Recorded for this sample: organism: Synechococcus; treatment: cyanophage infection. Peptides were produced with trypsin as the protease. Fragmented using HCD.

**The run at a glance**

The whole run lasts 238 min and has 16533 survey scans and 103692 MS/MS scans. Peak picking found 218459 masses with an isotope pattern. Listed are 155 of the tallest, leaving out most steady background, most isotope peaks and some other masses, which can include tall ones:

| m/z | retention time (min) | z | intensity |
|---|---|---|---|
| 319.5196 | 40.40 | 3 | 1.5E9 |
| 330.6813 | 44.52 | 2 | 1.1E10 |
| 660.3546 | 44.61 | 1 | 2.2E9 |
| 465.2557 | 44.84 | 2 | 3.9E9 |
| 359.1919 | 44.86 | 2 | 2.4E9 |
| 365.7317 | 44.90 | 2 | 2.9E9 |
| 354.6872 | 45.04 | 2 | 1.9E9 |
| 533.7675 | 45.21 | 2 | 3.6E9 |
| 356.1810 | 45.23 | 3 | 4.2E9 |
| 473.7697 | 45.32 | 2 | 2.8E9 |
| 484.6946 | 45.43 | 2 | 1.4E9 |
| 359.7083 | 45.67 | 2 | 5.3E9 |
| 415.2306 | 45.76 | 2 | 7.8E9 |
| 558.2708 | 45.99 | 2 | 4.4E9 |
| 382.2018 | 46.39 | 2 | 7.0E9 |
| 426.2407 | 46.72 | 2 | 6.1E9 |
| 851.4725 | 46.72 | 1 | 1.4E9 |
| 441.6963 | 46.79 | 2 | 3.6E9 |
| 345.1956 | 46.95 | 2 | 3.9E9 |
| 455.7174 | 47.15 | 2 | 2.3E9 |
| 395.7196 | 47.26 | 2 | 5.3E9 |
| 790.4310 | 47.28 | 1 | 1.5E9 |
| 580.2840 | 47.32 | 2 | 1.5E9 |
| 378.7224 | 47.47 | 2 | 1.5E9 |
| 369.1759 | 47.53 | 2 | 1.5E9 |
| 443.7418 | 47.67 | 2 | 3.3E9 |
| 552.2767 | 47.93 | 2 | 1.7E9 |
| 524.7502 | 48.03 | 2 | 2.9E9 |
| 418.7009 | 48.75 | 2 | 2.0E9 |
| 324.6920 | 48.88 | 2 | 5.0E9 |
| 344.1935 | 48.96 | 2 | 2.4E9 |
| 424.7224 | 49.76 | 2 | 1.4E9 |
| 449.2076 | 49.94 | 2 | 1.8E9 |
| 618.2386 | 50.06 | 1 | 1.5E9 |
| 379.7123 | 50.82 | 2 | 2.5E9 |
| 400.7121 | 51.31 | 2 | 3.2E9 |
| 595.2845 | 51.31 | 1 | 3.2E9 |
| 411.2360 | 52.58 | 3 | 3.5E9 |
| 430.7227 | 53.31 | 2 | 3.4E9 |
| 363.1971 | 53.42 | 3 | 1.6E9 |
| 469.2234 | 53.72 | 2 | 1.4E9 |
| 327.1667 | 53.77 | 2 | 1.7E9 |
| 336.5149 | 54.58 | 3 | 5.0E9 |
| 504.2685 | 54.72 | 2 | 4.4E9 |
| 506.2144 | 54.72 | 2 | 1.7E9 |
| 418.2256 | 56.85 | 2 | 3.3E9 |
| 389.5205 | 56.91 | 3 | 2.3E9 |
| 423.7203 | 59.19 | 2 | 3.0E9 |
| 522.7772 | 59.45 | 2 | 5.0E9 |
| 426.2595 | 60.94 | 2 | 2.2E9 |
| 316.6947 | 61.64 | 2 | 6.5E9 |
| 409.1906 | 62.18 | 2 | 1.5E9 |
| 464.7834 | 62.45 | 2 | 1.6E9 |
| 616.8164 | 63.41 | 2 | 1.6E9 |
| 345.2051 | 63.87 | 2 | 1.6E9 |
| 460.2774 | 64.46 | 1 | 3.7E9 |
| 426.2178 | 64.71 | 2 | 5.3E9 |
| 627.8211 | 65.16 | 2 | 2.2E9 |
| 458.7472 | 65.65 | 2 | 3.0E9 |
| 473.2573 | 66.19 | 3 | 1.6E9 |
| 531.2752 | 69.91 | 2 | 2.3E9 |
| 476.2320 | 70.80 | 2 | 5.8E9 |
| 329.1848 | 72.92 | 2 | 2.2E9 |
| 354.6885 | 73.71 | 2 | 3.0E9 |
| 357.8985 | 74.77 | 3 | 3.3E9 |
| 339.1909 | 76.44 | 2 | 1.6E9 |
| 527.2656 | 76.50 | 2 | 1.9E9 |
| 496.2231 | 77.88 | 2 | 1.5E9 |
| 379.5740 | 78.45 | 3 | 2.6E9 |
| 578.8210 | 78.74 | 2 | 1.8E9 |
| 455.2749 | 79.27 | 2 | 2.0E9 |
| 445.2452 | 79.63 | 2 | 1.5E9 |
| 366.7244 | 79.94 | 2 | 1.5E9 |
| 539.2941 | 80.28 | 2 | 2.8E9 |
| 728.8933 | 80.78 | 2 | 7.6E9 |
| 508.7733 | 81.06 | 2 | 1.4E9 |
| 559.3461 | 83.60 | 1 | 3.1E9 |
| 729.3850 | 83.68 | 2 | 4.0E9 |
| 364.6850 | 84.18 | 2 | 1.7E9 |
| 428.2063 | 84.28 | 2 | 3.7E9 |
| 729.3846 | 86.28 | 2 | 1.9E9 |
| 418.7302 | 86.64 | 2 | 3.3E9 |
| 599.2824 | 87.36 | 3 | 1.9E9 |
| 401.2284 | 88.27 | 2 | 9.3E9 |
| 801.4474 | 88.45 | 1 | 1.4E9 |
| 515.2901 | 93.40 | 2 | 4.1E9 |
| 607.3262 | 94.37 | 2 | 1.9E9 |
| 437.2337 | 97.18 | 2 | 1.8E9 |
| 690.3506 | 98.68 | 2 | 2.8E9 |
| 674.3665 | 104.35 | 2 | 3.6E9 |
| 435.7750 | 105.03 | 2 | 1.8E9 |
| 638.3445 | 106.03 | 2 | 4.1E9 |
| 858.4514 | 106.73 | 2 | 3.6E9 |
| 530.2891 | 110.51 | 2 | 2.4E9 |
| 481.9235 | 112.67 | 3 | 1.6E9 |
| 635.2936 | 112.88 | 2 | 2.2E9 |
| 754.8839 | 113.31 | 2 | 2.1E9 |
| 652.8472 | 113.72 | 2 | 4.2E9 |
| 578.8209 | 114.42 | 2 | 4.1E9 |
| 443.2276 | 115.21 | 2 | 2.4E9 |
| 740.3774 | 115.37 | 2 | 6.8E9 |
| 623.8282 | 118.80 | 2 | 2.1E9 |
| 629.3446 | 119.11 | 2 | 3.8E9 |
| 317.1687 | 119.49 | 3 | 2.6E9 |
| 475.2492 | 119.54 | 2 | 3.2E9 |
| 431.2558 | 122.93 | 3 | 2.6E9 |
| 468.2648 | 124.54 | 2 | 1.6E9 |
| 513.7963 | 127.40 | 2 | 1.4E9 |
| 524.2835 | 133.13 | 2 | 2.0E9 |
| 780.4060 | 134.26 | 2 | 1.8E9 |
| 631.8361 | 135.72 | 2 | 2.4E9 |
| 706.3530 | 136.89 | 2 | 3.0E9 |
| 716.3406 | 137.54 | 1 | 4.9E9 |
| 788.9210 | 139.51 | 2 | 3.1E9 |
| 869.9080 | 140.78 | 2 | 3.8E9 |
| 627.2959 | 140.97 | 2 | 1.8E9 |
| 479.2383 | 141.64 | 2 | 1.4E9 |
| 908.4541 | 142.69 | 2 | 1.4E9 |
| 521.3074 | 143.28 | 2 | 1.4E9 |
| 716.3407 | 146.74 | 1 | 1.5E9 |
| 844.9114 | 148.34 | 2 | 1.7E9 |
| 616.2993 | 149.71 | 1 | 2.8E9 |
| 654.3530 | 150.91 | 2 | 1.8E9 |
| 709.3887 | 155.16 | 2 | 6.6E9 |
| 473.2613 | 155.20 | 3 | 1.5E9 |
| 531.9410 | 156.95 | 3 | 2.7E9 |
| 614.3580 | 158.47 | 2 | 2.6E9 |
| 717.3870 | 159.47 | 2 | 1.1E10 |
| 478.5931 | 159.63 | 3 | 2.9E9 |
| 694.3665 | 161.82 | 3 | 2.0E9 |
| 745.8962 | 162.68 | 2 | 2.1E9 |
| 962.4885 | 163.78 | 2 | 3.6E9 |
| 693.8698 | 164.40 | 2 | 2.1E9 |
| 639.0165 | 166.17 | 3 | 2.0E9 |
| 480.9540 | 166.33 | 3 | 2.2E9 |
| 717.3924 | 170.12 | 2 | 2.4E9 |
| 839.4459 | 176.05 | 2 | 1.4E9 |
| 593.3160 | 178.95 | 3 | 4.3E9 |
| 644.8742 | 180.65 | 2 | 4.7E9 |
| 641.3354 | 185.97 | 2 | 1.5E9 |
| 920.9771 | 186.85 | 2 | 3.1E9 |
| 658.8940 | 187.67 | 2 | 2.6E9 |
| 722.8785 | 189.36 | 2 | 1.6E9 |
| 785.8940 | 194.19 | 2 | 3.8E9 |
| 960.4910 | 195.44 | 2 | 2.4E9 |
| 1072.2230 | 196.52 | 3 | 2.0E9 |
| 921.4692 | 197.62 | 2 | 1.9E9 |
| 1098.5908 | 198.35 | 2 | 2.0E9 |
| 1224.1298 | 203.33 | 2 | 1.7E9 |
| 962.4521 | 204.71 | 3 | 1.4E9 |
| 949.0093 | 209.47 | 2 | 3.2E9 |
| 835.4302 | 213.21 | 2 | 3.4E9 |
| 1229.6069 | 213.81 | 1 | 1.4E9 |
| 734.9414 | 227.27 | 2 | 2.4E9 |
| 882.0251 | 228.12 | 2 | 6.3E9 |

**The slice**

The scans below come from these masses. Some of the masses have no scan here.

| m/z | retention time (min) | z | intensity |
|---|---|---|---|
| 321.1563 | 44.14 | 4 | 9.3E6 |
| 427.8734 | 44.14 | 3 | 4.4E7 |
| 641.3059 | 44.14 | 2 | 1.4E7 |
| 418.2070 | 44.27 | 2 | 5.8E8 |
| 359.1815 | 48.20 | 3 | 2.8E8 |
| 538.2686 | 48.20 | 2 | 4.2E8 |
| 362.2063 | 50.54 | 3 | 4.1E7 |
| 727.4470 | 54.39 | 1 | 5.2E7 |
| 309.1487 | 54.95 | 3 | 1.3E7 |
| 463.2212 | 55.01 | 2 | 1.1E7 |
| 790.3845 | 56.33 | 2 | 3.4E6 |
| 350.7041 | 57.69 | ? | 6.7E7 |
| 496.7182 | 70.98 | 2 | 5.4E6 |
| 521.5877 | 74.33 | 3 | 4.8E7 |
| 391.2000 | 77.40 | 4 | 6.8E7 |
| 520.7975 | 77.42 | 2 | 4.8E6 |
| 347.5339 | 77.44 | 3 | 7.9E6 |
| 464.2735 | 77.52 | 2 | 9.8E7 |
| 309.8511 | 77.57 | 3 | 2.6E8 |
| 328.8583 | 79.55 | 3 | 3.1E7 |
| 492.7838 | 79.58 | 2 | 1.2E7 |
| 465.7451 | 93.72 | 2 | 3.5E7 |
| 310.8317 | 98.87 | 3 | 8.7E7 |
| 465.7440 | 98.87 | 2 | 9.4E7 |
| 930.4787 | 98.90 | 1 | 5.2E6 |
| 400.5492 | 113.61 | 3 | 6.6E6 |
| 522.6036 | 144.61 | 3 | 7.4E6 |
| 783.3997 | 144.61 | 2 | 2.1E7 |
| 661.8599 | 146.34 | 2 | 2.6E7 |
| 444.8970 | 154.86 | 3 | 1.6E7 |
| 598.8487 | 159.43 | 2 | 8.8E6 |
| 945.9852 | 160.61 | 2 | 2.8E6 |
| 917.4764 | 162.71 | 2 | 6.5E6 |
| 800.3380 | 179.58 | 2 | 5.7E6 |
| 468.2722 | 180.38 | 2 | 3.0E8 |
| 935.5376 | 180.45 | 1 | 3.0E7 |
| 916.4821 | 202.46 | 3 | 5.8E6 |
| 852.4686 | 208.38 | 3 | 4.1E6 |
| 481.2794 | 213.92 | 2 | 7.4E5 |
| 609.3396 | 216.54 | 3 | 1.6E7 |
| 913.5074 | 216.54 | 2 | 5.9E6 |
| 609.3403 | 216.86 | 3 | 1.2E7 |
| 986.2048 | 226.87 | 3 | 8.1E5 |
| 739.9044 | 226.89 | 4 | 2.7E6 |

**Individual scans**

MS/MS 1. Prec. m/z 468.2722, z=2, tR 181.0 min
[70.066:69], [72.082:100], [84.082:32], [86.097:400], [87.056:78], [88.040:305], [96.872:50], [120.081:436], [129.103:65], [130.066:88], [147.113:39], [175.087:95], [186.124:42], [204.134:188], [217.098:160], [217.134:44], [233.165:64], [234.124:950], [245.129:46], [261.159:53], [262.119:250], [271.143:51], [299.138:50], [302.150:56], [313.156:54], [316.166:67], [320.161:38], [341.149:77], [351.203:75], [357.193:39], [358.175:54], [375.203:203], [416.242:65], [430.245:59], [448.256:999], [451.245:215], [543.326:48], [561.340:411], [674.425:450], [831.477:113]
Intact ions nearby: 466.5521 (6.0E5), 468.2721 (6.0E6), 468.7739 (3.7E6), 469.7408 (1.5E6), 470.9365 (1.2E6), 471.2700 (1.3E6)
Matched peaks:
- y1, 147.11
- y2, 204.13
- y3, 351.20
- y4, 448.26
- y5, 561.34
- y6, 674.43
- b2, 262.12
- b3, 375.20
- y1-H2O, 129.10
- y2-H2O, 186.12
- y4-H2O, 430.25
- b3-H2O, 357.19
- b3-NH3, 358.18
- a1, 87.06
- a2, 234.12
- PF-CO internal, 217.13
- FL-CO internal, 233.17
- PF internal, 245.13
- FL internal, 261.16
- PFG internal, 302.15
- imm. P, 70.07
- imm. K-NH3, 84.08
- imm. L/I, 86.10
- imm. F, 120.08
Potential peptides: {"NFLLPFGK": 0.99}

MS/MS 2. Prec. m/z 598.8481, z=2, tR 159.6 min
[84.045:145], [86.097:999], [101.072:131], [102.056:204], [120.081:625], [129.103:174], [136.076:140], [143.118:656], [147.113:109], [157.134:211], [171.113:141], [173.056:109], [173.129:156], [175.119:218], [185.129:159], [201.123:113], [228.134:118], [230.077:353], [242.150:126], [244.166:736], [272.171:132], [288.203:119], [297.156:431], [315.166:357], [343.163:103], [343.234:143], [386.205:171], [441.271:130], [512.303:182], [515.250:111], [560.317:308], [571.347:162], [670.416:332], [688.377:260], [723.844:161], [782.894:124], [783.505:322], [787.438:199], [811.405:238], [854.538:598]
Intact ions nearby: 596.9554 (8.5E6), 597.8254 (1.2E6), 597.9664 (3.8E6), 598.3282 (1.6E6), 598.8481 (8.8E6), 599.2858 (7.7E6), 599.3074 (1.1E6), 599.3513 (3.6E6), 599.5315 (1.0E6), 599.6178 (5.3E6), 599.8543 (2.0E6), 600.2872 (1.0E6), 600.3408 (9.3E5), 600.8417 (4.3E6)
Matched peaks:
- y1, 147.11
- y2, 244.17
- y3, 343.23
- y5, 571.35
- y6, 670.42
- y7, 783.51
- y8, 854.54
- b2, 173.06
- b3, 230.08
- b4, 343.16
- y1-H2O, 129.10
- a4, 315.17
- GLA internal, 242.15
- LVEV internal, 441.27
- imm. E-H2O, 84.05
- imm. L/I, 86.10
- imm. E, 102.06
Potential peptides: {"GDGLALVEVVPK": 0.99}

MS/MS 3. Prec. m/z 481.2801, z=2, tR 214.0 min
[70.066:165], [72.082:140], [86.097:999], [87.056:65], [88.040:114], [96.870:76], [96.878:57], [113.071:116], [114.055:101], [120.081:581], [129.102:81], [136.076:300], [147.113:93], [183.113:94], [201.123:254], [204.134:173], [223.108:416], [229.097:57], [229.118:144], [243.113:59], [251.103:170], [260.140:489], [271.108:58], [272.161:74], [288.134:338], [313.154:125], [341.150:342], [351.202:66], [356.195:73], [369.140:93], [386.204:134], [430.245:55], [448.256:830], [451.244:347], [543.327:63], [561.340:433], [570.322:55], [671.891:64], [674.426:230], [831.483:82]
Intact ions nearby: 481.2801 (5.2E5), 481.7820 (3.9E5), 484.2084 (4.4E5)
Against scan 1, the neutral mass is about 26.02 Da heavier. The peaks in common include scan 1's y1, y2, y3, y4, y5 and y6. Shifted by that mass: scan 1's b2 to 288.13.
Matched peaks:
- y1, 147.11
- y2, 204.13
- y3, 351.20
- y4, 448.26
- y5, 561.34
- y6, 674.43
- b2, 288.13
- y1-H2O, 129.10
- y4-H2O, 430.25
- b2-NH3, 271.11
- a1, 113.07
- a2, 260.14
- imm. P, 70.07
- imm. L/I, 86.10
- imm. N, 87.06
- imm. F, 120.08
Potential peptides: {"[Delta:H(2)C(2)]-NFLLPFGK": 0.85, "something else": 0.15}

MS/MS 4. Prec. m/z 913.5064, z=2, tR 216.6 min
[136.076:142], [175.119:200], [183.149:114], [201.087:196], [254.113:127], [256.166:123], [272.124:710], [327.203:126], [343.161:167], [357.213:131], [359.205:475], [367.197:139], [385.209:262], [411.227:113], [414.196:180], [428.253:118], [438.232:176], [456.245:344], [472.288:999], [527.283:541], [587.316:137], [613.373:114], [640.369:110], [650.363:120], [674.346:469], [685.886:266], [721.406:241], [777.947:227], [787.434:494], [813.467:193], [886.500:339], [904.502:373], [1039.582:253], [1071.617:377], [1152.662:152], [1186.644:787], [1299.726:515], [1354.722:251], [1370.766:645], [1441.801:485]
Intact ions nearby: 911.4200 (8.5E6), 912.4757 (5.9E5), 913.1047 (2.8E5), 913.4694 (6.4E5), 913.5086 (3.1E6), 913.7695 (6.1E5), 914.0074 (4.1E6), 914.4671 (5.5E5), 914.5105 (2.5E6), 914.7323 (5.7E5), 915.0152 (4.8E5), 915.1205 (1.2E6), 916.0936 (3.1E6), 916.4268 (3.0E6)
Matched peaks:
- y10, 1071.62
- y11, 1186.64
- y12, 1299.73
- y12 2+, 650.36
- y13, 1370.77
- y13 2+, 685.89
- y14, 1441.80
- y14 2+, 721.41
- b3, 256.17
- b4, 385.21
- b5, 456.25
- b6, 527.28
- b7, 640.37
- b4-H2O, 367.20
- b5-H2O, 438.23
- a4, 357.21
- a5, 428.25
- precursor-H2O 2+, 904.50
- EA internal, 201.09
- EAA-H2O internal, 254.11
- EAA internal, 272.12
Potential peptides: {"GVVEAALDSSLAIARPEK": 0.90}

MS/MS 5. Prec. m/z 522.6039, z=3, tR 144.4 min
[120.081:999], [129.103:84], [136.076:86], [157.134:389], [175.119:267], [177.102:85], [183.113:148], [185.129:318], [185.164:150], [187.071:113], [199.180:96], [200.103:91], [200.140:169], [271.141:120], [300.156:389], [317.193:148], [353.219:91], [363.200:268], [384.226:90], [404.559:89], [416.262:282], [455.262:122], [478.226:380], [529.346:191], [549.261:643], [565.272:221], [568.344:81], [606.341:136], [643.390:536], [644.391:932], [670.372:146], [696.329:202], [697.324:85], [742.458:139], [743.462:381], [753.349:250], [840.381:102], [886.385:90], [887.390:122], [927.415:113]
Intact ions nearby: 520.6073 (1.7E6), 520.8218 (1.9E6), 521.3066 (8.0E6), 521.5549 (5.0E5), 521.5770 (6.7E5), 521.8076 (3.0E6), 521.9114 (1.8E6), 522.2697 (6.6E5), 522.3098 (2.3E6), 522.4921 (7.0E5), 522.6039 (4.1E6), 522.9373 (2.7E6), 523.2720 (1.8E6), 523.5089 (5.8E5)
Matched peaks:
- y1, 175.12
- y3, 363.20
- y4, 478.23
- y5, 549.26
- y6, 696.33
- y7, 753.35
- y8, 840.38
- y9, 927.42
- b2, 185.13
- b4, 384.23
- b5, 455.26
- b6, 568.34
- a2, 157.13
- AQ internal, 200.10
- AQA internal, 271.14
- imm. F, 120.08
Potential peptides: {"ALAQALASSGFADTSR": 0.99}
Another precursor seems to contribute: ADLVNLVAAR [z=2] - b2 187.07, b3 300.16, y3 317.19, y4 416.26, y5 529.35, y6 643.39, y7 742.46

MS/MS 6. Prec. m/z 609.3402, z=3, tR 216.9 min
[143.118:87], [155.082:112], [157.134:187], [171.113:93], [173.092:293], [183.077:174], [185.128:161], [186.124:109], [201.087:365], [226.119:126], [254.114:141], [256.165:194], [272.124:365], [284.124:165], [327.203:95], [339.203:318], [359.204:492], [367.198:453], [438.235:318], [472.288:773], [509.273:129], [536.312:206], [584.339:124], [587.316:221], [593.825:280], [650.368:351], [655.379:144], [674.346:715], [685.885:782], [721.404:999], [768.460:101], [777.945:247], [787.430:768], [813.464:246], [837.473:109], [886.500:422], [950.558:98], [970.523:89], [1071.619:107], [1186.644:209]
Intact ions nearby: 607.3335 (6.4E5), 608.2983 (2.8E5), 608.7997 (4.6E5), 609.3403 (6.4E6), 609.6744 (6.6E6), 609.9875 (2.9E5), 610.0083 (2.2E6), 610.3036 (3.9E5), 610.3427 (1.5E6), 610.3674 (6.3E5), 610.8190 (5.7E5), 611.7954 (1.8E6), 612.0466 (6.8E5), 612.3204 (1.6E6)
Same neutral mass as scan 4, in a different charge state and at about the same time. Recurring here: scan 4's b3, y10, y11, y12 2+, y13 2+ and y14 2+.
Matched peaks:
- y10, 1071.62
- y10 2+, 536.31
- y11, 1186.64
- y11 2+, 593.83
- y12 2+, 650.37
- y13 2+, 685.89
- y14 2+, 721.40
- b3, 256.17
- b4-H2O, 367.20
- b5-H2O, 438.24
- b6-H2O, 509.27
- EAA-H2O internal, 254.11
- EAA internal, 272.12
Potential peptides: {"GVVEAALDSSLAIARPEK": 0.90}

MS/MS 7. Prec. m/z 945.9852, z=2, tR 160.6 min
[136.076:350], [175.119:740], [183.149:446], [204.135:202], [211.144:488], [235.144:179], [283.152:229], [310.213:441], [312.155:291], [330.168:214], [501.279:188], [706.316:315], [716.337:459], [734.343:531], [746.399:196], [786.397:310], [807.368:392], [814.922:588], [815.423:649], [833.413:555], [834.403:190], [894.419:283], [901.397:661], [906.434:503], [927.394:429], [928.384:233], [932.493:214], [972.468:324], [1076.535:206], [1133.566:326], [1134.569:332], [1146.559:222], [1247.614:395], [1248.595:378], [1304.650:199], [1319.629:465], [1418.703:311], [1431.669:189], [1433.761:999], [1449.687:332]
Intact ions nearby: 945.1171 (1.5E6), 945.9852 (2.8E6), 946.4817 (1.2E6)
Matched peaks:
- y1, 204.14
- y6, 706.32
- y7, 807.37
- y8, 906.43
- y10, 1076.54
- y11, 1133.57
- y12, 1248.60
- y13, 1319.63
- y14, 1418.70
- y16 2+, 814.92
- b8, 815.42
- a2, 235.14
- VPI internal, 310.21
- imm. Y, 136.08
- y11 isotope, 1134.57
Potential peptides: {"YVPIVADGGIVTGGDIC[Carbamidomethyl]K[Carbamidomethyl]": 0.65, "YVPIVADGGIVTGGD[Carbamidomethyl]IC[Carbamidomethyl]K": 0.10, "something else": 0.25}
The doubt is over which residue is modified.

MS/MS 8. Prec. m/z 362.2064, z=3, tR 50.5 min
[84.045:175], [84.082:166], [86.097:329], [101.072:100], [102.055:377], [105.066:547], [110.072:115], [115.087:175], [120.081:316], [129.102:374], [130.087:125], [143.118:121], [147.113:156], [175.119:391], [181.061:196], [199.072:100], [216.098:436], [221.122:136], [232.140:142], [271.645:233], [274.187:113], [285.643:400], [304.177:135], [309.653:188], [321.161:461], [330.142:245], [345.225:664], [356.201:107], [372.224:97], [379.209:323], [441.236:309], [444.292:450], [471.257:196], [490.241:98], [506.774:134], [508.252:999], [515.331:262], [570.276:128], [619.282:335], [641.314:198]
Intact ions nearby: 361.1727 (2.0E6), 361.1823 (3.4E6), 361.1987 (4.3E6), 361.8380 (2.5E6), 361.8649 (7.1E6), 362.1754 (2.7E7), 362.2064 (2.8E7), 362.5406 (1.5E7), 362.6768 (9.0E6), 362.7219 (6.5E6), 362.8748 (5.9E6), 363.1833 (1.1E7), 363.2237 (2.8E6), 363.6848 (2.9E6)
Matched peaks:
- y1, 175.12
- y2, 274.19
- y3, 345.23
- y4, 444.29
- y5, 515.33
- b2, 304.18
- b3, 441.24
- b3 2+, 221.12
- b4, 570.28
- b4 2+, 285.64
- b5, 641.31
- b5 2+, 321.16
- precursor-H2O 3+, 356.20
- imm. E-H2O, 84.05
- imm. E, 102.06
- imm. H, 110.07
- imm. F, 120.08
Potential peptides: {"FRHEAVAVR": 0.99}

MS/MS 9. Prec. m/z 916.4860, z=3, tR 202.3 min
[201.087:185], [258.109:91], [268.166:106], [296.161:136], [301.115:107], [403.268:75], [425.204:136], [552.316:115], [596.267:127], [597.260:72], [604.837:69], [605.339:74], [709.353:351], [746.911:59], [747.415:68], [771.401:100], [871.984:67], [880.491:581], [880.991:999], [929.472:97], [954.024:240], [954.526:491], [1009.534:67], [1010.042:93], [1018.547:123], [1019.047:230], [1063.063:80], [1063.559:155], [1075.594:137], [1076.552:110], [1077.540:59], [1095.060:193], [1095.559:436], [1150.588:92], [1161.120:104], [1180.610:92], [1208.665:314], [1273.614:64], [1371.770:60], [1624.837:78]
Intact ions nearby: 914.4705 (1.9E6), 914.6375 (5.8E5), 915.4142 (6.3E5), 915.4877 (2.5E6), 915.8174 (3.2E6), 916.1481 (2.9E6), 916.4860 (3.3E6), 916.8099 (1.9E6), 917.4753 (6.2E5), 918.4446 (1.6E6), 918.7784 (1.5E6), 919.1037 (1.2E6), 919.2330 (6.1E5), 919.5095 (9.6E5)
Matched peaks: none made
Potential peptides: no reliable match

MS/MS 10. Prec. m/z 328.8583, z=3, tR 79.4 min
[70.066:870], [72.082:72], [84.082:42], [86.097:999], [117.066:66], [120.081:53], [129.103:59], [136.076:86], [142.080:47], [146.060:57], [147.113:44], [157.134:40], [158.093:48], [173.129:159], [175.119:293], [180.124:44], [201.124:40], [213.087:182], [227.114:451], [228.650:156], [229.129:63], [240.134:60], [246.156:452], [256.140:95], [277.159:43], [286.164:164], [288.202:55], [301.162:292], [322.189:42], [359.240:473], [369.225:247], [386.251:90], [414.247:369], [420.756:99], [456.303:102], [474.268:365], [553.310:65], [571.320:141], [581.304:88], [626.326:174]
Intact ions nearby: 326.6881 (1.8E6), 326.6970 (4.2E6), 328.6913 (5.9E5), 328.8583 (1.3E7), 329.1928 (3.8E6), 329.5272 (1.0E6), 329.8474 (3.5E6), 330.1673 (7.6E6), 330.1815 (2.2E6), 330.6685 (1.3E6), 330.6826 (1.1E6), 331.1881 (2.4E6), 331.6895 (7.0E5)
Matched peaks:
- y1, 175.12
- y2, 246.16
- y3, 359.24
- y3 2+, 180.12
- y4, 474.27
- y5, 571.32
- y5 2+, 286.16
- y7 2+, 420.76
- b2, 301.16
- b3, 414.25
- b5, 626.33
- y1-NH3, 158.09
- y2-NH3, 229.13
- y5-H2O, 553.31
- y5-H2O 2+, 277.16
- b2-H2O 2+, 142.08
- a1, 117.07
- a3, 386.25
- PD internal, 213.09
- imm. P, 70.07
- imm. L/I, 86.10
Potential peptides: {"[Carbamidomethyl]-SRLPDLAR": 0.90}

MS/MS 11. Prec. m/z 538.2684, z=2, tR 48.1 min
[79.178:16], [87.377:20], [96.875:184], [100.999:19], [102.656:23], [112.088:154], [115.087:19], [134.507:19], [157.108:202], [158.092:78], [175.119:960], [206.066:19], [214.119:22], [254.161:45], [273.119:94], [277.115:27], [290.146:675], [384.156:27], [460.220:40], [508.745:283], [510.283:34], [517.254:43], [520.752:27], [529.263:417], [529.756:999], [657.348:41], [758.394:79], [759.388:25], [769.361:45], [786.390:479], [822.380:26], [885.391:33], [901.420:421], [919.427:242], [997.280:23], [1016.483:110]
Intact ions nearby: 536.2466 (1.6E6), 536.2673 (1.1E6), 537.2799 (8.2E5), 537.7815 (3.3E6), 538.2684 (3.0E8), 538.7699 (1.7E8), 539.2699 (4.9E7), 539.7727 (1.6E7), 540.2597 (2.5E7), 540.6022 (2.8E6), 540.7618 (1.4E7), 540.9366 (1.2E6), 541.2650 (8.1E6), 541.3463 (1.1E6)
Matched peaks:
- y1, 175.12
- y2, 290.15
- y6, 822.38
- y7, 919.43
- y7 2+, 460.22
- b2, 254.16
- b4, 510.28
- b5, 657.35
- b6, 786.39
- b7, 901.42
- y1-H2O, 157.11
- y1-NH3, 158.09
- y2-NH3, 273.12
- b6-NH3, 769.36
- a6, 758.39
- precursor-H2O 2+, 529.26
- precursor-NH3 2+, 529.76
- imm. R-NH3, 112.09
Potential peptides: {"RPQQFEDR": 0.99}

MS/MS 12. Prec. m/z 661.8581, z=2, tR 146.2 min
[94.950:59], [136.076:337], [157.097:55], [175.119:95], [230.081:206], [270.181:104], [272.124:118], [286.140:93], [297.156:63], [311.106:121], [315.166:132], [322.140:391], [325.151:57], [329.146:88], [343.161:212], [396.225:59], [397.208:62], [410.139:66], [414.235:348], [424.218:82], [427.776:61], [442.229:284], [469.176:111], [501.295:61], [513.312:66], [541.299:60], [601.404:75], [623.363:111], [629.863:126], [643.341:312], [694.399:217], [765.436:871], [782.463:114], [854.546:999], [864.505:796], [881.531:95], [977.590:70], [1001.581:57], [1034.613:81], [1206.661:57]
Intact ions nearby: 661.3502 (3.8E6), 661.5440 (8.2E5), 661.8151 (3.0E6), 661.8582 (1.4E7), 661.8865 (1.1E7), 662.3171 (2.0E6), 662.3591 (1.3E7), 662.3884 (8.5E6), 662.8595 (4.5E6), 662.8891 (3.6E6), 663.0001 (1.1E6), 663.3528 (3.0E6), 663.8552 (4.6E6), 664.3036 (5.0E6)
Matched peaks:
- y1, 175.12
- y5, 601.40
- y8, 854.55
- y8 2+, 427.78
- y9, 1001.58
- y9 2+, 501.30
- b3, 322.14
- b4, 469.18
- precursor-CH4SO 2+, 629.86
- GVL internal, 270.18
- imm. Y, 136.08
Potential peptides: {"SAYM[Oxidation]PGVLLTVR": 0.90}

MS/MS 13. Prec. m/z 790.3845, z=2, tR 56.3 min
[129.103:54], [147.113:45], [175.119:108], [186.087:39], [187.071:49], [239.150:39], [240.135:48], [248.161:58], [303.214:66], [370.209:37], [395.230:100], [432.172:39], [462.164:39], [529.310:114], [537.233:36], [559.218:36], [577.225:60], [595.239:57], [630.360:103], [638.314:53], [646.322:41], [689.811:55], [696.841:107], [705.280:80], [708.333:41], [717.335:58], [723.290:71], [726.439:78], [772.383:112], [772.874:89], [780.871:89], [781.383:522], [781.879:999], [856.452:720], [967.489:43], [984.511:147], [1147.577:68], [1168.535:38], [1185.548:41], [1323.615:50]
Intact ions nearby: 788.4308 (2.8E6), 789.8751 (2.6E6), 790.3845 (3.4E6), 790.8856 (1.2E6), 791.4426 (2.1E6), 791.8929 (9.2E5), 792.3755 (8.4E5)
Matched peaks:
- y1, 175.12
- y2, 303.21
- y4, 529.31
- y5, 630.36
- y7, 856.45
- y8, 984.51
- y9, 1147.58
- y11 2+, 646.32
- y12 2+, 696.84
- b2, 187.07
- b5, 432.17
- b6, 595.24
- b7, 723.29
- y8-NH3, 967.49
- b6-H2O, 577.23
- b7-H2O, 705.28
- precursor-H2O 2+, 780.87
Potential peptides: {"GETGSYQPETPEKR selected as M+1": 0.90}

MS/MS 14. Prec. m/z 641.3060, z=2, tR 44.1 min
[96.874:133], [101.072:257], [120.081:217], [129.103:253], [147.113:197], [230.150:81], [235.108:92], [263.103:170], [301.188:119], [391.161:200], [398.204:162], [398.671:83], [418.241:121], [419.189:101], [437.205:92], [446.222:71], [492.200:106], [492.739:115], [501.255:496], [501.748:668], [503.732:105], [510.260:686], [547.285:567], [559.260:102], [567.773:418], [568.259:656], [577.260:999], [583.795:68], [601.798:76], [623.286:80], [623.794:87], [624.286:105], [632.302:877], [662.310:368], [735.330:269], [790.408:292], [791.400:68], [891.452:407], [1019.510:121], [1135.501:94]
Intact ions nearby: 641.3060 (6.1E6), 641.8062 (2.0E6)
Matched peaks:
- y1, 147.11
- y3, 418.24
- y4, 547.29
- y5, 662.31
- y6, 790.41
- y7, 891.45
- y8, 1019.51
- y8 2+, 510.26
- y9 2+, 567.77
- b2, 263.10
- b3, 391.16
- b6, 735.33
- b9, 1135.50
- b9 2+, 568.26
- y1-H2O, 129.10
- y8-H2O 2+, 501.26
- y8-NH3 2+, 501.75
- a2, 235.11
- precursor-H2O 2+, 632.30
- TK internal, 230.15
- imm. Q, 101.07
- imm. F, 120.08
Potential peptides: {"FDQTKDERDK": 0.99}

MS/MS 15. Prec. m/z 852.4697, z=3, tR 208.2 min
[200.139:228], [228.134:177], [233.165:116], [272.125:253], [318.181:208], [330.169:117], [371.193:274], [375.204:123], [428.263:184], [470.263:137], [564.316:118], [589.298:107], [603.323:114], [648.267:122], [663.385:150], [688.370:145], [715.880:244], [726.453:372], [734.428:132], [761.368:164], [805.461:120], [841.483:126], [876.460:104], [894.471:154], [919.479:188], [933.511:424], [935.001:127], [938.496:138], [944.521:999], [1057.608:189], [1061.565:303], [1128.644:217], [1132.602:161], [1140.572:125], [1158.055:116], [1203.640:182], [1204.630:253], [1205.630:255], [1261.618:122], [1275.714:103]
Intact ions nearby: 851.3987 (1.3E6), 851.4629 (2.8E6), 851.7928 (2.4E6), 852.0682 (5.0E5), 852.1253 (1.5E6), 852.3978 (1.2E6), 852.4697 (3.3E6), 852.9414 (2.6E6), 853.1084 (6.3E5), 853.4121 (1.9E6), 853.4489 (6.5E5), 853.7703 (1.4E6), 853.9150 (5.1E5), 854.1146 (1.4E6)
Matched peaks:
- y7, 726.45
- y8, 841.48
- y10, 1061.57
- y11, 1132.60
- y12, 1203.64
- y18 2+, 933.51
- b3, 272.13
- b4, 371.19
- b5, 470.26
- b7, 688.37
- VFA internal, 318.18
- PPQQL internal, 564.32
- PPQQLV internal, 663.39
Potential peptides: {"GDVVVFAPPQQLVAAGYDPNAALIK selected as M+2": 0.90}

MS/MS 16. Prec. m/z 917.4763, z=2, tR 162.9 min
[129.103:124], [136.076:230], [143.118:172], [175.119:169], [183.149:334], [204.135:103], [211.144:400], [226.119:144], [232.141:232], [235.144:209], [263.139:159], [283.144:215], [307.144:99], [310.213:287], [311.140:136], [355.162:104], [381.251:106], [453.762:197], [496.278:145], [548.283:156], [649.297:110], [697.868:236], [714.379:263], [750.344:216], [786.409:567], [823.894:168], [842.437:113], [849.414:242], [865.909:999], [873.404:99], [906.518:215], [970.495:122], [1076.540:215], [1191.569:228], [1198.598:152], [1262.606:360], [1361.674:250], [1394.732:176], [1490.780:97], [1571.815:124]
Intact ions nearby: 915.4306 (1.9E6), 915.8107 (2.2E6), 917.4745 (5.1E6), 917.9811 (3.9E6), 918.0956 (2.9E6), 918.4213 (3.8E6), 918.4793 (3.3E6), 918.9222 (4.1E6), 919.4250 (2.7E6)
Matched peaks:
- y2, 307.14
- y6, 649.30
- y7, 750.34
- y8, 849.41
- y11, 1076.54
- y12, 1191.57
- y13, 1262.61
- y14, 1361.67
- y16, 1571.82
- y16 2+, 786.41
- b2, 263.14
- y1-H2O, 129.10
- a2, 235.14
- VPI internal, 310.21
- PIVA internal, 381.25
- PIVAD internal, 496.28
- imm. Y, 136.08
Potential peptides: {"YVPIVADGGIVTGGDIC[Carbamidomethyl]K": 0.99}

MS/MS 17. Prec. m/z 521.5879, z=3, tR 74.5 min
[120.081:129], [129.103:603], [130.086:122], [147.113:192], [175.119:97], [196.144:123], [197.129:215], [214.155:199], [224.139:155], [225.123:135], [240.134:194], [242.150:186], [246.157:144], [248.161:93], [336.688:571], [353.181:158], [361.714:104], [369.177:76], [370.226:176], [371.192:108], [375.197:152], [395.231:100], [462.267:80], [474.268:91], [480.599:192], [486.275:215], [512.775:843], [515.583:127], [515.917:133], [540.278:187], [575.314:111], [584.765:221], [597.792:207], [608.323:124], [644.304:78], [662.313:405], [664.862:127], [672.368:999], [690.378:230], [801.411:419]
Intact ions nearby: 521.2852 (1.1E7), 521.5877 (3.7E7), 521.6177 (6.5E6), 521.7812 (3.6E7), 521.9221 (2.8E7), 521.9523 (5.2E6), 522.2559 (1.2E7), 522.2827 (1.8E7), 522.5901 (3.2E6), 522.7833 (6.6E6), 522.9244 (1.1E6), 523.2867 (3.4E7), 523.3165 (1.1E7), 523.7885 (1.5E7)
Matched peaks:
- y1, 147.11
- y2, 248.16
- y3, 395.23
- y9 2+, 540.28
- y10 2+, 597.79
- y11 2+, 662.31
- b2, 240.13
- b3, 369.18
- b10 2+, 584.77
- y1-H2O, 129.10
- y1-NH3, 130.09
- precursor-H2O 3+, 515.58
- imm. F, 120.08
- precursor-H2O 3+ isotope, 515.92
Potential peptides: {"[Gln->pyro-Glu]-QKEDAVRDQDFTK": 0.99}
Another precursor seems to contribute: QLEPTVEAR [z=2] - y1 175.12, b2 242.15, y2 246.16, b3 371.19, y3 375.20, y4 474.27, y5 575.31, y6 672.37, y7 801.41

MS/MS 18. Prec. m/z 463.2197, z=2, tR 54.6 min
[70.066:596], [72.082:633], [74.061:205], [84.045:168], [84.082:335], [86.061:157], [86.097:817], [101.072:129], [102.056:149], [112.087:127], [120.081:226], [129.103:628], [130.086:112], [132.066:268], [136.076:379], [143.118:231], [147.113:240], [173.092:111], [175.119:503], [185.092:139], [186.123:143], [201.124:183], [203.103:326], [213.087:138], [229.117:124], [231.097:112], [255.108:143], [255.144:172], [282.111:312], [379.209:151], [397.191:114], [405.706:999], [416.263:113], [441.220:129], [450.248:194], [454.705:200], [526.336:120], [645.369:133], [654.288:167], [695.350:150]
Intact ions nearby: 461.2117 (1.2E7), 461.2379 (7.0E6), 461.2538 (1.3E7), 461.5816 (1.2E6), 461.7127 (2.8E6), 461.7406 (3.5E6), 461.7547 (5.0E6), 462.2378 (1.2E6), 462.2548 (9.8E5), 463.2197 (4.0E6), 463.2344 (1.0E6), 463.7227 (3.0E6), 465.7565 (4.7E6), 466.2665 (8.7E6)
Matched peaks:
- y1, 175.12
- y3, 379.21
- y4, 450.25
- y7, 695.35
- b2, 231.10
- b2-H2O, 213.09
- a1, 102.06
- a2, 203.10
- precursor-NH3 2+, 454.71
- imm. T, 74.06
- imm. E-H2O, 84.05
- imm. R-NH3, 112.09
- imm. F, 120.08
Potential peptides: {"ETGSTAGFR": 0.90}

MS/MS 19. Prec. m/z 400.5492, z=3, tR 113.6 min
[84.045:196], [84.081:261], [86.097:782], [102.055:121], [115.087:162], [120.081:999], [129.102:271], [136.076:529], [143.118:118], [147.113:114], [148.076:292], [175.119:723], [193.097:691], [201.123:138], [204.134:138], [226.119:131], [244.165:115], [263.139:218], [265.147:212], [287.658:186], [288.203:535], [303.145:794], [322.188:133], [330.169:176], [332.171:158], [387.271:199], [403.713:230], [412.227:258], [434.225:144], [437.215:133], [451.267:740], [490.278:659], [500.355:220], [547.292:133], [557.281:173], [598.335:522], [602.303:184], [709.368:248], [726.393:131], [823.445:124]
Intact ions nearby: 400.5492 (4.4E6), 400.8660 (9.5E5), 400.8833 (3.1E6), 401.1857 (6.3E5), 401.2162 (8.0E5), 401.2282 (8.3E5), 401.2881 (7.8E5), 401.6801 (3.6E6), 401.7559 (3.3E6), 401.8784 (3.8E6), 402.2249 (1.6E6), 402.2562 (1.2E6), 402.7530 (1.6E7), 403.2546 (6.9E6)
Matched peaks:
- y1, 175.12
- y2, 288.20
- y3, 451.27
- y4, 598.34
- y5, 726.39
- y6, 823.45
- y6 2+, 412.23
- y7 2+, 490.28
- b5, 602.30
- y5-NH3, 709.37
- y6-NH3 2+, 403.71
- a2, 193.10
- PQ internal, 226.12
- imm. Q-NH3, 84.05
- imm. L/I, 86.10
- imm. F, 120.08
- imm. Y, 136.08
Potential peptides: {"GYRPQFYIR": 0.99}

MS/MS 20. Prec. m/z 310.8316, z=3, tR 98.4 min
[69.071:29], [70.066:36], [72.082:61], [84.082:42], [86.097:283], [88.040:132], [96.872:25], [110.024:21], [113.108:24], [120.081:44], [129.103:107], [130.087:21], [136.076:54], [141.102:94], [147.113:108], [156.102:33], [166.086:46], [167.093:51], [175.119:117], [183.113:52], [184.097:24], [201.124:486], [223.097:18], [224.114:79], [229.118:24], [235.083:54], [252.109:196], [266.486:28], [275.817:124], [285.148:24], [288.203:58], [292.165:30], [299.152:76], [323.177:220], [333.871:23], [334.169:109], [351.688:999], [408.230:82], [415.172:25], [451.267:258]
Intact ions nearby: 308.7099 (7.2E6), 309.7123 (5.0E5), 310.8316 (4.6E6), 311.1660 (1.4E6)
Matched peaks:
- y1, 175.12
- y5 2+, 323.18
- y6 2+, 351.69
- y7 2+, 408.23
- b2, 229.12
- a1, 88.04
- a2, 201.12
- imm. V, 72.08
- imm. L/I, 86.10
- imm. F, 120.08
Potential peptides: {"DLGFSHVR": 0.85, "something else": 0.15}

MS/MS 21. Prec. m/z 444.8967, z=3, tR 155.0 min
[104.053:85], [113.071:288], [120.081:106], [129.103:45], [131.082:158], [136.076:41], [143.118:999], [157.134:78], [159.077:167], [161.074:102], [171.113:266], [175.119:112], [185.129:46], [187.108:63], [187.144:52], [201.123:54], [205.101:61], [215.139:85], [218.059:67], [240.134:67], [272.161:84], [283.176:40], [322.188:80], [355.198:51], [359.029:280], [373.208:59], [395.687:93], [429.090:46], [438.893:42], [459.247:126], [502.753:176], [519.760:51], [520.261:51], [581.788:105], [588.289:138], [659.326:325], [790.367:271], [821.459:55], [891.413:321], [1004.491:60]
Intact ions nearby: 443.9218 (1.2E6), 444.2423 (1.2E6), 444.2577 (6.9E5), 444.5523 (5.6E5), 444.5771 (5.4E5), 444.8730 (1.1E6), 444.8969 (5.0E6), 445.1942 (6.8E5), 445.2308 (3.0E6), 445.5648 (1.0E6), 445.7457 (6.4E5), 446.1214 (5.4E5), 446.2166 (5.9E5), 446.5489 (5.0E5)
Matched peaks:
- y1, 175.12
- y2, 322.19
- y3, 459.25
- y4, 588.29
- y5, 659.33
- y6, 790.37
- y6 2+, 395.69
- y7, 891.41
- y8, 1004.49
- y8 2+, 502.75
- y10 2+, 581.79
- b2, 171.11
- b3-H2O, 240.13
- a2, 143.12
- precursor-H2O 3+, 438.89
- SA-CO internal, 131.08
- AL-CO internal, 157.13
- SA internal, 159.08
- AL internal, 185.13
- LT-CO internal, 187.14
- LS internal, 201.12
- LT internal, 215.14
- LSA internal, 272.16
- SALT internal, 373.21
- imm. M, 104.05
- imm. F, 120.08
Potential peptides: {"GLSALTMAEHFR": 0.99}

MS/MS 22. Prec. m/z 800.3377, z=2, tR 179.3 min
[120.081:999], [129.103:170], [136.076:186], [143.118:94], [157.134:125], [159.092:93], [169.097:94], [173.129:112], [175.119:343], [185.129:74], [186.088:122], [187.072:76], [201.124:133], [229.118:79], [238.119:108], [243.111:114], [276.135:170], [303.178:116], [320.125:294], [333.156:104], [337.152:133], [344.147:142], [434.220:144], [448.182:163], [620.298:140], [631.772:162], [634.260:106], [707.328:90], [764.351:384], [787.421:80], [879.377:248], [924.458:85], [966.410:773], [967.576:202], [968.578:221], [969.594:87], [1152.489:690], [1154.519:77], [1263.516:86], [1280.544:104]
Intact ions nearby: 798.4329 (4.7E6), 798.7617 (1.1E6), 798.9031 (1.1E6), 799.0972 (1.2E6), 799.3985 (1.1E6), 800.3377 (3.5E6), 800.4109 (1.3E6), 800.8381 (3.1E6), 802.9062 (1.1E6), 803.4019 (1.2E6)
Matched peaks:
- y1, 175.12
- y2, 303.18
- y3, 434.22
- y4, 620.30
- y5, 707.33
- y6, 764.35
- y7, 879.38
- y8, 966.41
- y9, 1152.49
- y10, 1280.54
- b3, 320.13
- b4, 448.18
- b5, 634.26
- y10-NH3, 1263.52
- y10-H2O 2+, 631.77
- FQ internal, 276.14
- GFQ internal, 333.16
- imm. F, 120.08
- imm. W, 159.09
Potential peptides: {"DGFQWSDGSWMQR": 0.99}

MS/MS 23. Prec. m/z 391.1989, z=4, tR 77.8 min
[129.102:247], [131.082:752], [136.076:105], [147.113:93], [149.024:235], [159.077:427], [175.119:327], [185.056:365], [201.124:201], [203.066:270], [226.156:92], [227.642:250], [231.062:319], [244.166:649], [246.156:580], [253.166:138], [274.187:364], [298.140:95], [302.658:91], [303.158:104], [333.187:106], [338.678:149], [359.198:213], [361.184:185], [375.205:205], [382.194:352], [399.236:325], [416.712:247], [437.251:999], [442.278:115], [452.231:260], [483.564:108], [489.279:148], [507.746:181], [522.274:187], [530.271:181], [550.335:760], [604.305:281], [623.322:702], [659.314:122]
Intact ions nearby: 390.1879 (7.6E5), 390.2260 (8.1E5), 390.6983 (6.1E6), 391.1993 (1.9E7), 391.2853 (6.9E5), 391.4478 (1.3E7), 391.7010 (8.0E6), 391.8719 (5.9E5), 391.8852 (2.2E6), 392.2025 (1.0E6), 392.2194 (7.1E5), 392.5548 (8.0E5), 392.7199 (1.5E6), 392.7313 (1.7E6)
Matched peaks:
- y1, 175.12
- y2, 246.16
- y3, 361.18
- y4, 489.28
- y5, 604.31
- y5 2+, 302.66
- y6 2+, 359.20
- y7 2+, 416.71
- y8 2+, 452.23
- y12 3+, 483.56
- b3, 399.24
- b4, 530.27
- b5, 659.31
- y9-H2O 2+, 507.75
- b2-NH3, 253.17
Potential peptides: {"LREMEADLDKDAR": 0.99}

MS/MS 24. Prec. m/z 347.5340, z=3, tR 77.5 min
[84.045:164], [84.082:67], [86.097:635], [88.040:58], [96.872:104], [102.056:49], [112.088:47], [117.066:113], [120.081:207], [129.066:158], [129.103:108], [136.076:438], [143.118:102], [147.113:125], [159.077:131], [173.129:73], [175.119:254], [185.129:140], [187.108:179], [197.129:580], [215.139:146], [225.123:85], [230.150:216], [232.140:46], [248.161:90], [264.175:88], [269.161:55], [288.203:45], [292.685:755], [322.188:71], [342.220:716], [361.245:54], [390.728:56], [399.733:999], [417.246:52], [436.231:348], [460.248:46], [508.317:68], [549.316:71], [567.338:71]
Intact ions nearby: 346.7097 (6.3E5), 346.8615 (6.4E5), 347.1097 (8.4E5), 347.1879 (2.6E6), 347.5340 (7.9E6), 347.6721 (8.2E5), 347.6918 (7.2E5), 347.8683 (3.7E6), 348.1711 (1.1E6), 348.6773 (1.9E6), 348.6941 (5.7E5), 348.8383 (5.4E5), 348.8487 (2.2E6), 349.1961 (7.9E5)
Matched peaks:
- y1, 175.12
- y4 2+, 264.18
- y5 2+, 292.69
- y6 2+, 342.22
- y7 2+, 399.73
- y5-NH3, 567.34
- y7-H2O 2+, 390.73
- b2-H2O, 225.12
- a1, 102.06
- a2, 215.14
- PV internal, 197.13
- imm. E-H2O, 84.05
- imm. L/I, 86.10
- imm. D, 88.04
- imm. R-NH3, 112.09
Potential peptides: {"EIDVGPVRR": 0.99}

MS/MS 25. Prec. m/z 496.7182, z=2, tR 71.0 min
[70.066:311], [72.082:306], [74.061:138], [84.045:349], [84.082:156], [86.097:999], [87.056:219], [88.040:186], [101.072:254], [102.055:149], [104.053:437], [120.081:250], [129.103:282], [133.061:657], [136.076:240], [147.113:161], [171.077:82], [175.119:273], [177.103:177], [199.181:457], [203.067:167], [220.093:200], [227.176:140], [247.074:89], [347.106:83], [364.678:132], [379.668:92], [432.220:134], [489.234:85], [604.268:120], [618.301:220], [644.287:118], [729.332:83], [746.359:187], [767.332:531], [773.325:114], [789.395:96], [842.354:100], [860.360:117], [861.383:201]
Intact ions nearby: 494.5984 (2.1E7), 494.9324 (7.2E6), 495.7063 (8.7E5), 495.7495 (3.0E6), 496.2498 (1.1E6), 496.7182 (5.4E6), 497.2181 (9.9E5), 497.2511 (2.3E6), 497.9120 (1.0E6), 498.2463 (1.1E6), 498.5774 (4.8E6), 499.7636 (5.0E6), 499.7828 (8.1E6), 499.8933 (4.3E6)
Matched peaks:
- y1, 175.12
- y3, 432.22
- y4, 618.30
- y5, 746.36
- y6, 861.38
- b2, 247.07
- y5-NH3, 729.33
- y5-H2O 2+, 364.68
- imm. E-H2O, 84.05
- imm. D, 88.04
- imm. Q, 101.07
- imm. E, 102.06
- imm. M, 104.05
Potential peptides: {"MDQWQER": 0.99}

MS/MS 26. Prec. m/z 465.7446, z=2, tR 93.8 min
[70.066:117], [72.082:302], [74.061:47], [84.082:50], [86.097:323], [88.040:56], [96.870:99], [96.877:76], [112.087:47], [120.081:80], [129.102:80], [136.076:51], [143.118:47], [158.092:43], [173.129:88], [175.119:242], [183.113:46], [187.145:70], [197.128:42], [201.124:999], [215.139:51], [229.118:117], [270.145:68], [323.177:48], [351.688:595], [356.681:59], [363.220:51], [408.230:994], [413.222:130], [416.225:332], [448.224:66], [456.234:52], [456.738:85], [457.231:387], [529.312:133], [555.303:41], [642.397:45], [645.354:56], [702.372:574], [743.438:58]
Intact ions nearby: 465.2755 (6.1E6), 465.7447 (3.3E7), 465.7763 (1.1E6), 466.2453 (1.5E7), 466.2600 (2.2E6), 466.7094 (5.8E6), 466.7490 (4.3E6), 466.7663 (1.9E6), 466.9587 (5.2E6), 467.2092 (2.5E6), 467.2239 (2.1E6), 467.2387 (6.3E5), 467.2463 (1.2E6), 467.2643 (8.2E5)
The same neutral mass as scan 20, at another charge, but 5 min earlier. Shared peaks include that scan's b2, y1, y5 2+, y6 2+ and y7 2+.
Matched peaks:
- y1, 175.12
- y5, 645.35
- y5 2+, 323.18
- y6, 702.37
- y6 2+, 351.69
- y7 2+, 408.23
- b2, 229.12
- y1-NH3, 158.09
- a1, 88.04
- a2, 201.12
- precursor-H2O 2+, 456.74
- precursor-NH3 2+, 457.23
- imm. V, 72.08
- imm. L/I, 86.10
- imm. R-NH3, 112.09
- imm. F, 120.08
Potential peptides: {"DLGFSHVR": 0.90}

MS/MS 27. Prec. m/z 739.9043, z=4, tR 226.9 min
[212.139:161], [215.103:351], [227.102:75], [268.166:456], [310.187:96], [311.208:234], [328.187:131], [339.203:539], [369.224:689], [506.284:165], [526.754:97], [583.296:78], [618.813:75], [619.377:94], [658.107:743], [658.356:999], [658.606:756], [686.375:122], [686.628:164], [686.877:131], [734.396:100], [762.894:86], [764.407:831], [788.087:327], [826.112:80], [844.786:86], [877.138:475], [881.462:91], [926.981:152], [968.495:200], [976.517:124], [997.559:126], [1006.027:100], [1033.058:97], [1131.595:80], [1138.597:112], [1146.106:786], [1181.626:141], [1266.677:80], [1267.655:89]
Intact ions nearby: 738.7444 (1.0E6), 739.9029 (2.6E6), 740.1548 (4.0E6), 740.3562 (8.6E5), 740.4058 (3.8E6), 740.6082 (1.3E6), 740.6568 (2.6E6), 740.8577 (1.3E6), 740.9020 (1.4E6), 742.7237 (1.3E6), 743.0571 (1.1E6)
Matched peaks:
- y3, 369.22
- y4, 506.28
- y5 2+, 310.19
- y6, 734.40
- y7, 881.46
- y8, 968.50
- y10, 1138.60
- y13 2+, 762.89
- y16 2+, 926.98
- y17 2+, 976.52
- y18 2+, 1033.06
- y20 2+, 1146.11
- y20 3+, 764.41
- y21 2+, 1181.63
- y21 3+, 788.09
- y23 2+, 1266.68
- y23 3+, 844.79
- y24 3+, 877.14
- y24 4+, 658.11
- y25 4+, 686.38
- b2, 215.10
- b3, 328.19
- PE internal, 227.10
- LPG internal, 268.17
- PGLA internal, 339.20
- y24 4+ isotope, 658.36
- y24 4+ 2nd isotope, 658.61
- y25 4+ isotope, 686.63
- y25 4+ 2nd isotope, 686.88
Potential peptides: {"VDLPGLAPELVNTLKEEGISFDIHPPR": 0.99}

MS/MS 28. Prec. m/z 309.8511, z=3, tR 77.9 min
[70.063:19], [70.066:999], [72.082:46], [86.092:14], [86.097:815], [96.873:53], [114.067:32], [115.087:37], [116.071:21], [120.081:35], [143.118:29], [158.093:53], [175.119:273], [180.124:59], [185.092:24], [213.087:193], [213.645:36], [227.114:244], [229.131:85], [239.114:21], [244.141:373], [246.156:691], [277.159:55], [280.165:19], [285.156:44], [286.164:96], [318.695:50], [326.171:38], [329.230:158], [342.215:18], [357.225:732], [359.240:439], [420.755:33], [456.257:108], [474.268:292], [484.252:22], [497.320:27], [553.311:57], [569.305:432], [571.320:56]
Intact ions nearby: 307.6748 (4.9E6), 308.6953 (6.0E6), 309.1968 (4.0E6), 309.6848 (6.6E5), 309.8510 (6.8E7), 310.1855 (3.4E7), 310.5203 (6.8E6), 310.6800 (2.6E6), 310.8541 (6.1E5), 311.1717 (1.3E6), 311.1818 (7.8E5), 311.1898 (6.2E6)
Against scan 10, this peptide measures about 57.02 Da lighter. Recurring here: scan 10's y1, y2, y3, y3 2+, y4, y5, y5 2+ and y7 2+. Moved by the same mass: scan 10's b2 to 244.14, b3 to 357.23, b5 to 569.31.
Matched peaks:
- y1, 175.12
- y2, 246.16
- y3, 359.24
- y3 2+, 180.12
- y4, 474.27
- y5, 571.32
- y5 2+, 286.16
- y7 2+, 420.76
- b2, 244.14
- b3, 357.23
- b5, 569.31
- b5 2+, 285.16
- y1-NH3, 158.09
- y2-NH3, 229.13
- y3-NH3, 342.22
- y4-H2O, 456.26
- y5-H2O, 553.31
- y5-H2O 2+, 277.16
- b2-NH3, 227.11
- a3, 329.23
- PD-CO internal, 185.09
- PD internal, 213.09
- LPD internal, 326.17
- imm. P, 70.07
- imm. L/I, 86.10
Potential peptides: {"SRLPDLAR": 0.99}

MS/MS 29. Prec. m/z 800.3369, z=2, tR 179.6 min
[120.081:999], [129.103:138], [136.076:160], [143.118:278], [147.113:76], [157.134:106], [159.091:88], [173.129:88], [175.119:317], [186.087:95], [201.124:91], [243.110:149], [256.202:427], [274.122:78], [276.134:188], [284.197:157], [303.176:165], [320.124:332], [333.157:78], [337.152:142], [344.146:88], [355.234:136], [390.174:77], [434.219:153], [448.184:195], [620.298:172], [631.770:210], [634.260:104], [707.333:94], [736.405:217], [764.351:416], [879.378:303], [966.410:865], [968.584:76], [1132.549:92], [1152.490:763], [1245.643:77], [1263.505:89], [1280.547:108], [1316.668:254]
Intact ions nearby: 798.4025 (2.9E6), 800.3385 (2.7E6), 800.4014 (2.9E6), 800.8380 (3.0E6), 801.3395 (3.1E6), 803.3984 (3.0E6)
The same precursor as scan 22 and at about the same time. The peaks in common include scan 22's y3, y4, y5, y6, y7, y8, y9 and y10.
Matched peaks:
- y1, 175.12
- y2, 303.18
- y3, 434.22
- y4, 620.30
- y5, 707.33
- y6, 764.35
- y7, 879.38
- y8, 966.41
- y9, 1152.49
- y10, 1280.55
- b3, 320.12
- b4, 448.18
- b5, 634.26
- y10-H2O 2+, 631.77
- FQ internal, 276.13
- GFQ internal, 333.16
- imm. F, 120.08
- imm. W, 159.09
Potential peptides: {"DGFQWSDGSWMQR": 0.99}

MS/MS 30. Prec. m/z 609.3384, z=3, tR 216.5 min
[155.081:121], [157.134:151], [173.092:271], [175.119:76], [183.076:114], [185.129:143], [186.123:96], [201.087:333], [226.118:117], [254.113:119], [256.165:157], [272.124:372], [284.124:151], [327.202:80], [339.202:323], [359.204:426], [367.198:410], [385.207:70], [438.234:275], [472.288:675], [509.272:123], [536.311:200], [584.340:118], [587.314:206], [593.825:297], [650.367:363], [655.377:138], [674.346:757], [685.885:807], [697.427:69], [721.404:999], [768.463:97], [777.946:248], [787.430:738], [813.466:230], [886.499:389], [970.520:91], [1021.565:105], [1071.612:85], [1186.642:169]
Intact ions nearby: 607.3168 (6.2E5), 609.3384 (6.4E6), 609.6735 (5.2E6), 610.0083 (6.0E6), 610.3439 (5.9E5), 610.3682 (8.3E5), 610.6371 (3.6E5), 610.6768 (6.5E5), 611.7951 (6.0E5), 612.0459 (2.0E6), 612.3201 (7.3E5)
The same neutral mass as scan 4, in a different charge state and at about the same time. The peaks in common include scan 4's b3, b4, y10, y11, y12 2+, y13 2+ and y14 2+.
Matched peaks:
- y10, 1071.61
- y10 2+, 536.31
- y11, 1186.64
- y11 2+, 593.83
- y12 2+, 650.37
- y13 2+, 685.89
- y14 2+, 721.40
- b3, 256.17
- b4, 385.21
- b4-H2O, 367.20
- b5-H2O, 438.23
- b6-H2O, 509.27
- EAA-H2O internal, 254.11
- EAA internal, 272.12
Potential peptides: {"GVVEAALDSSLAIARPEK": 0.90}

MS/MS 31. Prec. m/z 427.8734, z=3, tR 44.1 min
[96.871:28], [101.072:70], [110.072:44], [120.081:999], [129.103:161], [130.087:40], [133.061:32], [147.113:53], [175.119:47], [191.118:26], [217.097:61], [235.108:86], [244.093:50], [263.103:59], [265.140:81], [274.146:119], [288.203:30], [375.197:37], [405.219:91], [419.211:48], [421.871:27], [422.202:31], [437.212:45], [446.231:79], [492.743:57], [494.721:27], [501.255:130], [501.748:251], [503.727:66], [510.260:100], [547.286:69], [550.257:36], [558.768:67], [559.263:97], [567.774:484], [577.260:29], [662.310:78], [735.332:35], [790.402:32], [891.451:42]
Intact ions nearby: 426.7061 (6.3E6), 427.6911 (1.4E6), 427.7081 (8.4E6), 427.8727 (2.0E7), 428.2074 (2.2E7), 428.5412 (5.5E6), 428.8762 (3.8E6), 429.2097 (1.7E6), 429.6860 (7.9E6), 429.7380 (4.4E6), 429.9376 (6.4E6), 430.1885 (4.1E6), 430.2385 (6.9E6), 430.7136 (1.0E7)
Same neutral mass as scan 14, in a different charge state and at about the same time. Shared peaks include scan 14's b6, y1, y4, y5, y6, y7, y8 2+ and y9 2+.
Matched peaks:
- y1, 147.11
- y4, 547.29
- y4 2+, 274.15
- y5, 662.31
- y6, 790.40
- y7, 891.45
- y7 2+, 446.23
- y8 2+, 510.26
- y9 2+, 567.77
- b2, 263.10
- b6, 735.33
- y1-H2O, 129.10
- y1-NH3, 130.09
- y4-H2O 2+, 265.14
- y8-H2O 2+, 501.26
- y8-NH3 2+, 501.75
- y9-H2O 2+, 558.77
- y9-NH3 2+, 559.26
- a2, 235.11
- precursor-H2O 3+, 421.87
- precursor-NH3 3+, 422.20
- DQ internal, 244.09
- imm. Q, 101.07
- imm. F, 120.08
Potential peptides: {"FDQTKDERDK": 0.99}

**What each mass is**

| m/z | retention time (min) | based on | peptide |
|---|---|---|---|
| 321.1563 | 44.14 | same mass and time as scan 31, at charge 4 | FDQTKDERDK |
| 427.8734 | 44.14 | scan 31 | FDQTKDERDK |
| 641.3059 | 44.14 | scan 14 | FDQTKDERDK |
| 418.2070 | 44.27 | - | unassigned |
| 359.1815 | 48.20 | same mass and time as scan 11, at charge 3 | RPQQFEDR |
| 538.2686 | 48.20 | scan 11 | RPQQFEDR |
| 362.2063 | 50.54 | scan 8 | FRHEAVAVR |
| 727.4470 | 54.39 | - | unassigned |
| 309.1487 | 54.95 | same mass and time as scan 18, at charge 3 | ETGSTAGFR |
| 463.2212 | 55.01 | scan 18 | ETGSTAGFR |
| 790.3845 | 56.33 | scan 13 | GETGSYQPETPEKR selected as M+1 |
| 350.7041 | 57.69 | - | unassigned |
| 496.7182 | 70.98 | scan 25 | MDQWQER |
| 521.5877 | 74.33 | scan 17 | [Gln->pyro-Glu]-QKEDAVRDQDFTK |
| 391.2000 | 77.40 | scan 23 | LREMEADLDKDAR |
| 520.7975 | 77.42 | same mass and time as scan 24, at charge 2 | EIDVGPVRR |
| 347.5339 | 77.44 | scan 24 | EIDVGPVRR |
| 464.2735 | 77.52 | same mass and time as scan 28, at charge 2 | SRLPDLAR |
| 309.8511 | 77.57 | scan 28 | SRLPDLAR |
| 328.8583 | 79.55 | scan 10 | [Carbamidomethyl]-SRLPDLAR |
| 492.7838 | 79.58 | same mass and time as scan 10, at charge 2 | [Carbamidomethyl]-SRLPDLAR |
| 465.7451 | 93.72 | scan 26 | DLGFSHVR |
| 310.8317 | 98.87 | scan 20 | DLGFSHVR |
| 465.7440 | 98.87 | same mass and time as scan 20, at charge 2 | DLGFSHVR |
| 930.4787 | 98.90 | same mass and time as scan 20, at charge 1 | DLGFSHVR |
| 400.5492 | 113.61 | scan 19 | GYRPQFYIR |
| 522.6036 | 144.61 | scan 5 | ALAQALASSGFADTSR |
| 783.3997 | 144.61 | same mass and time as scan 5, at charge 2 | ALAQALASSGFADTSR |
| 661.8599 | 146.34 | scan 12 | SAYM[Oxidation]PGVLLTVR |
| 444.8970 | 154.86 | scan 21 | GLSALTMAEHFR |
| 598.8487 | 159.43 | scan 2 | GDGLALVEVVPK |
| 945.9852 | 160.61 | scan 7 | YVPIVADGGIVTGGDIC[Carbamidomethyl]K[Carbamidomethyl] (uncertain) |
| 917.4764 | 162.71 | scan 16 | YVPIVADGGIVTGGDIC[Carbamidomethyl]K |
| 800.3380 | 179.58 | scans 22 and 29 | DGFQWSDGSWMQR |
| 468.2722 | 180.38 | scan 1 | NFLLPFGK |
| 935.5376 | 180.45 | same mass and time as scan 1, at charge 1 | NFLLPFGK |
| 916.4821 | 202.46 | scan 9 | unassigned |
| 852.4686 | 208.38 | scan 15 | GDVVVFAPPQQLVAAGYDPNAALIK selected as M+2 |
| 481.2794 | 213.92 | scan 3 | [Delta:H(2)C(2)]-NFLLPFGK |
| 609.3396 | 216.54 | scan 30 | GVVEAALDSSLAIARPEK |
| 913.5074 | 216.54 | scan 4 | GVVEAALDSSLAIARPEK |
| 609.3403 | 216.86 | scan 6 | GVVEAALDSSLAIARPEK |
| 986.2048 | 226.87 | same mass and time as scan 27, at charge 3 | VDLPGLAPELVNTLKEEGISFDIHPPR |
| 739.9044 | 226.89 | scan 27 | VDLPGLAPELVNTLKEEGISFDIHPPR |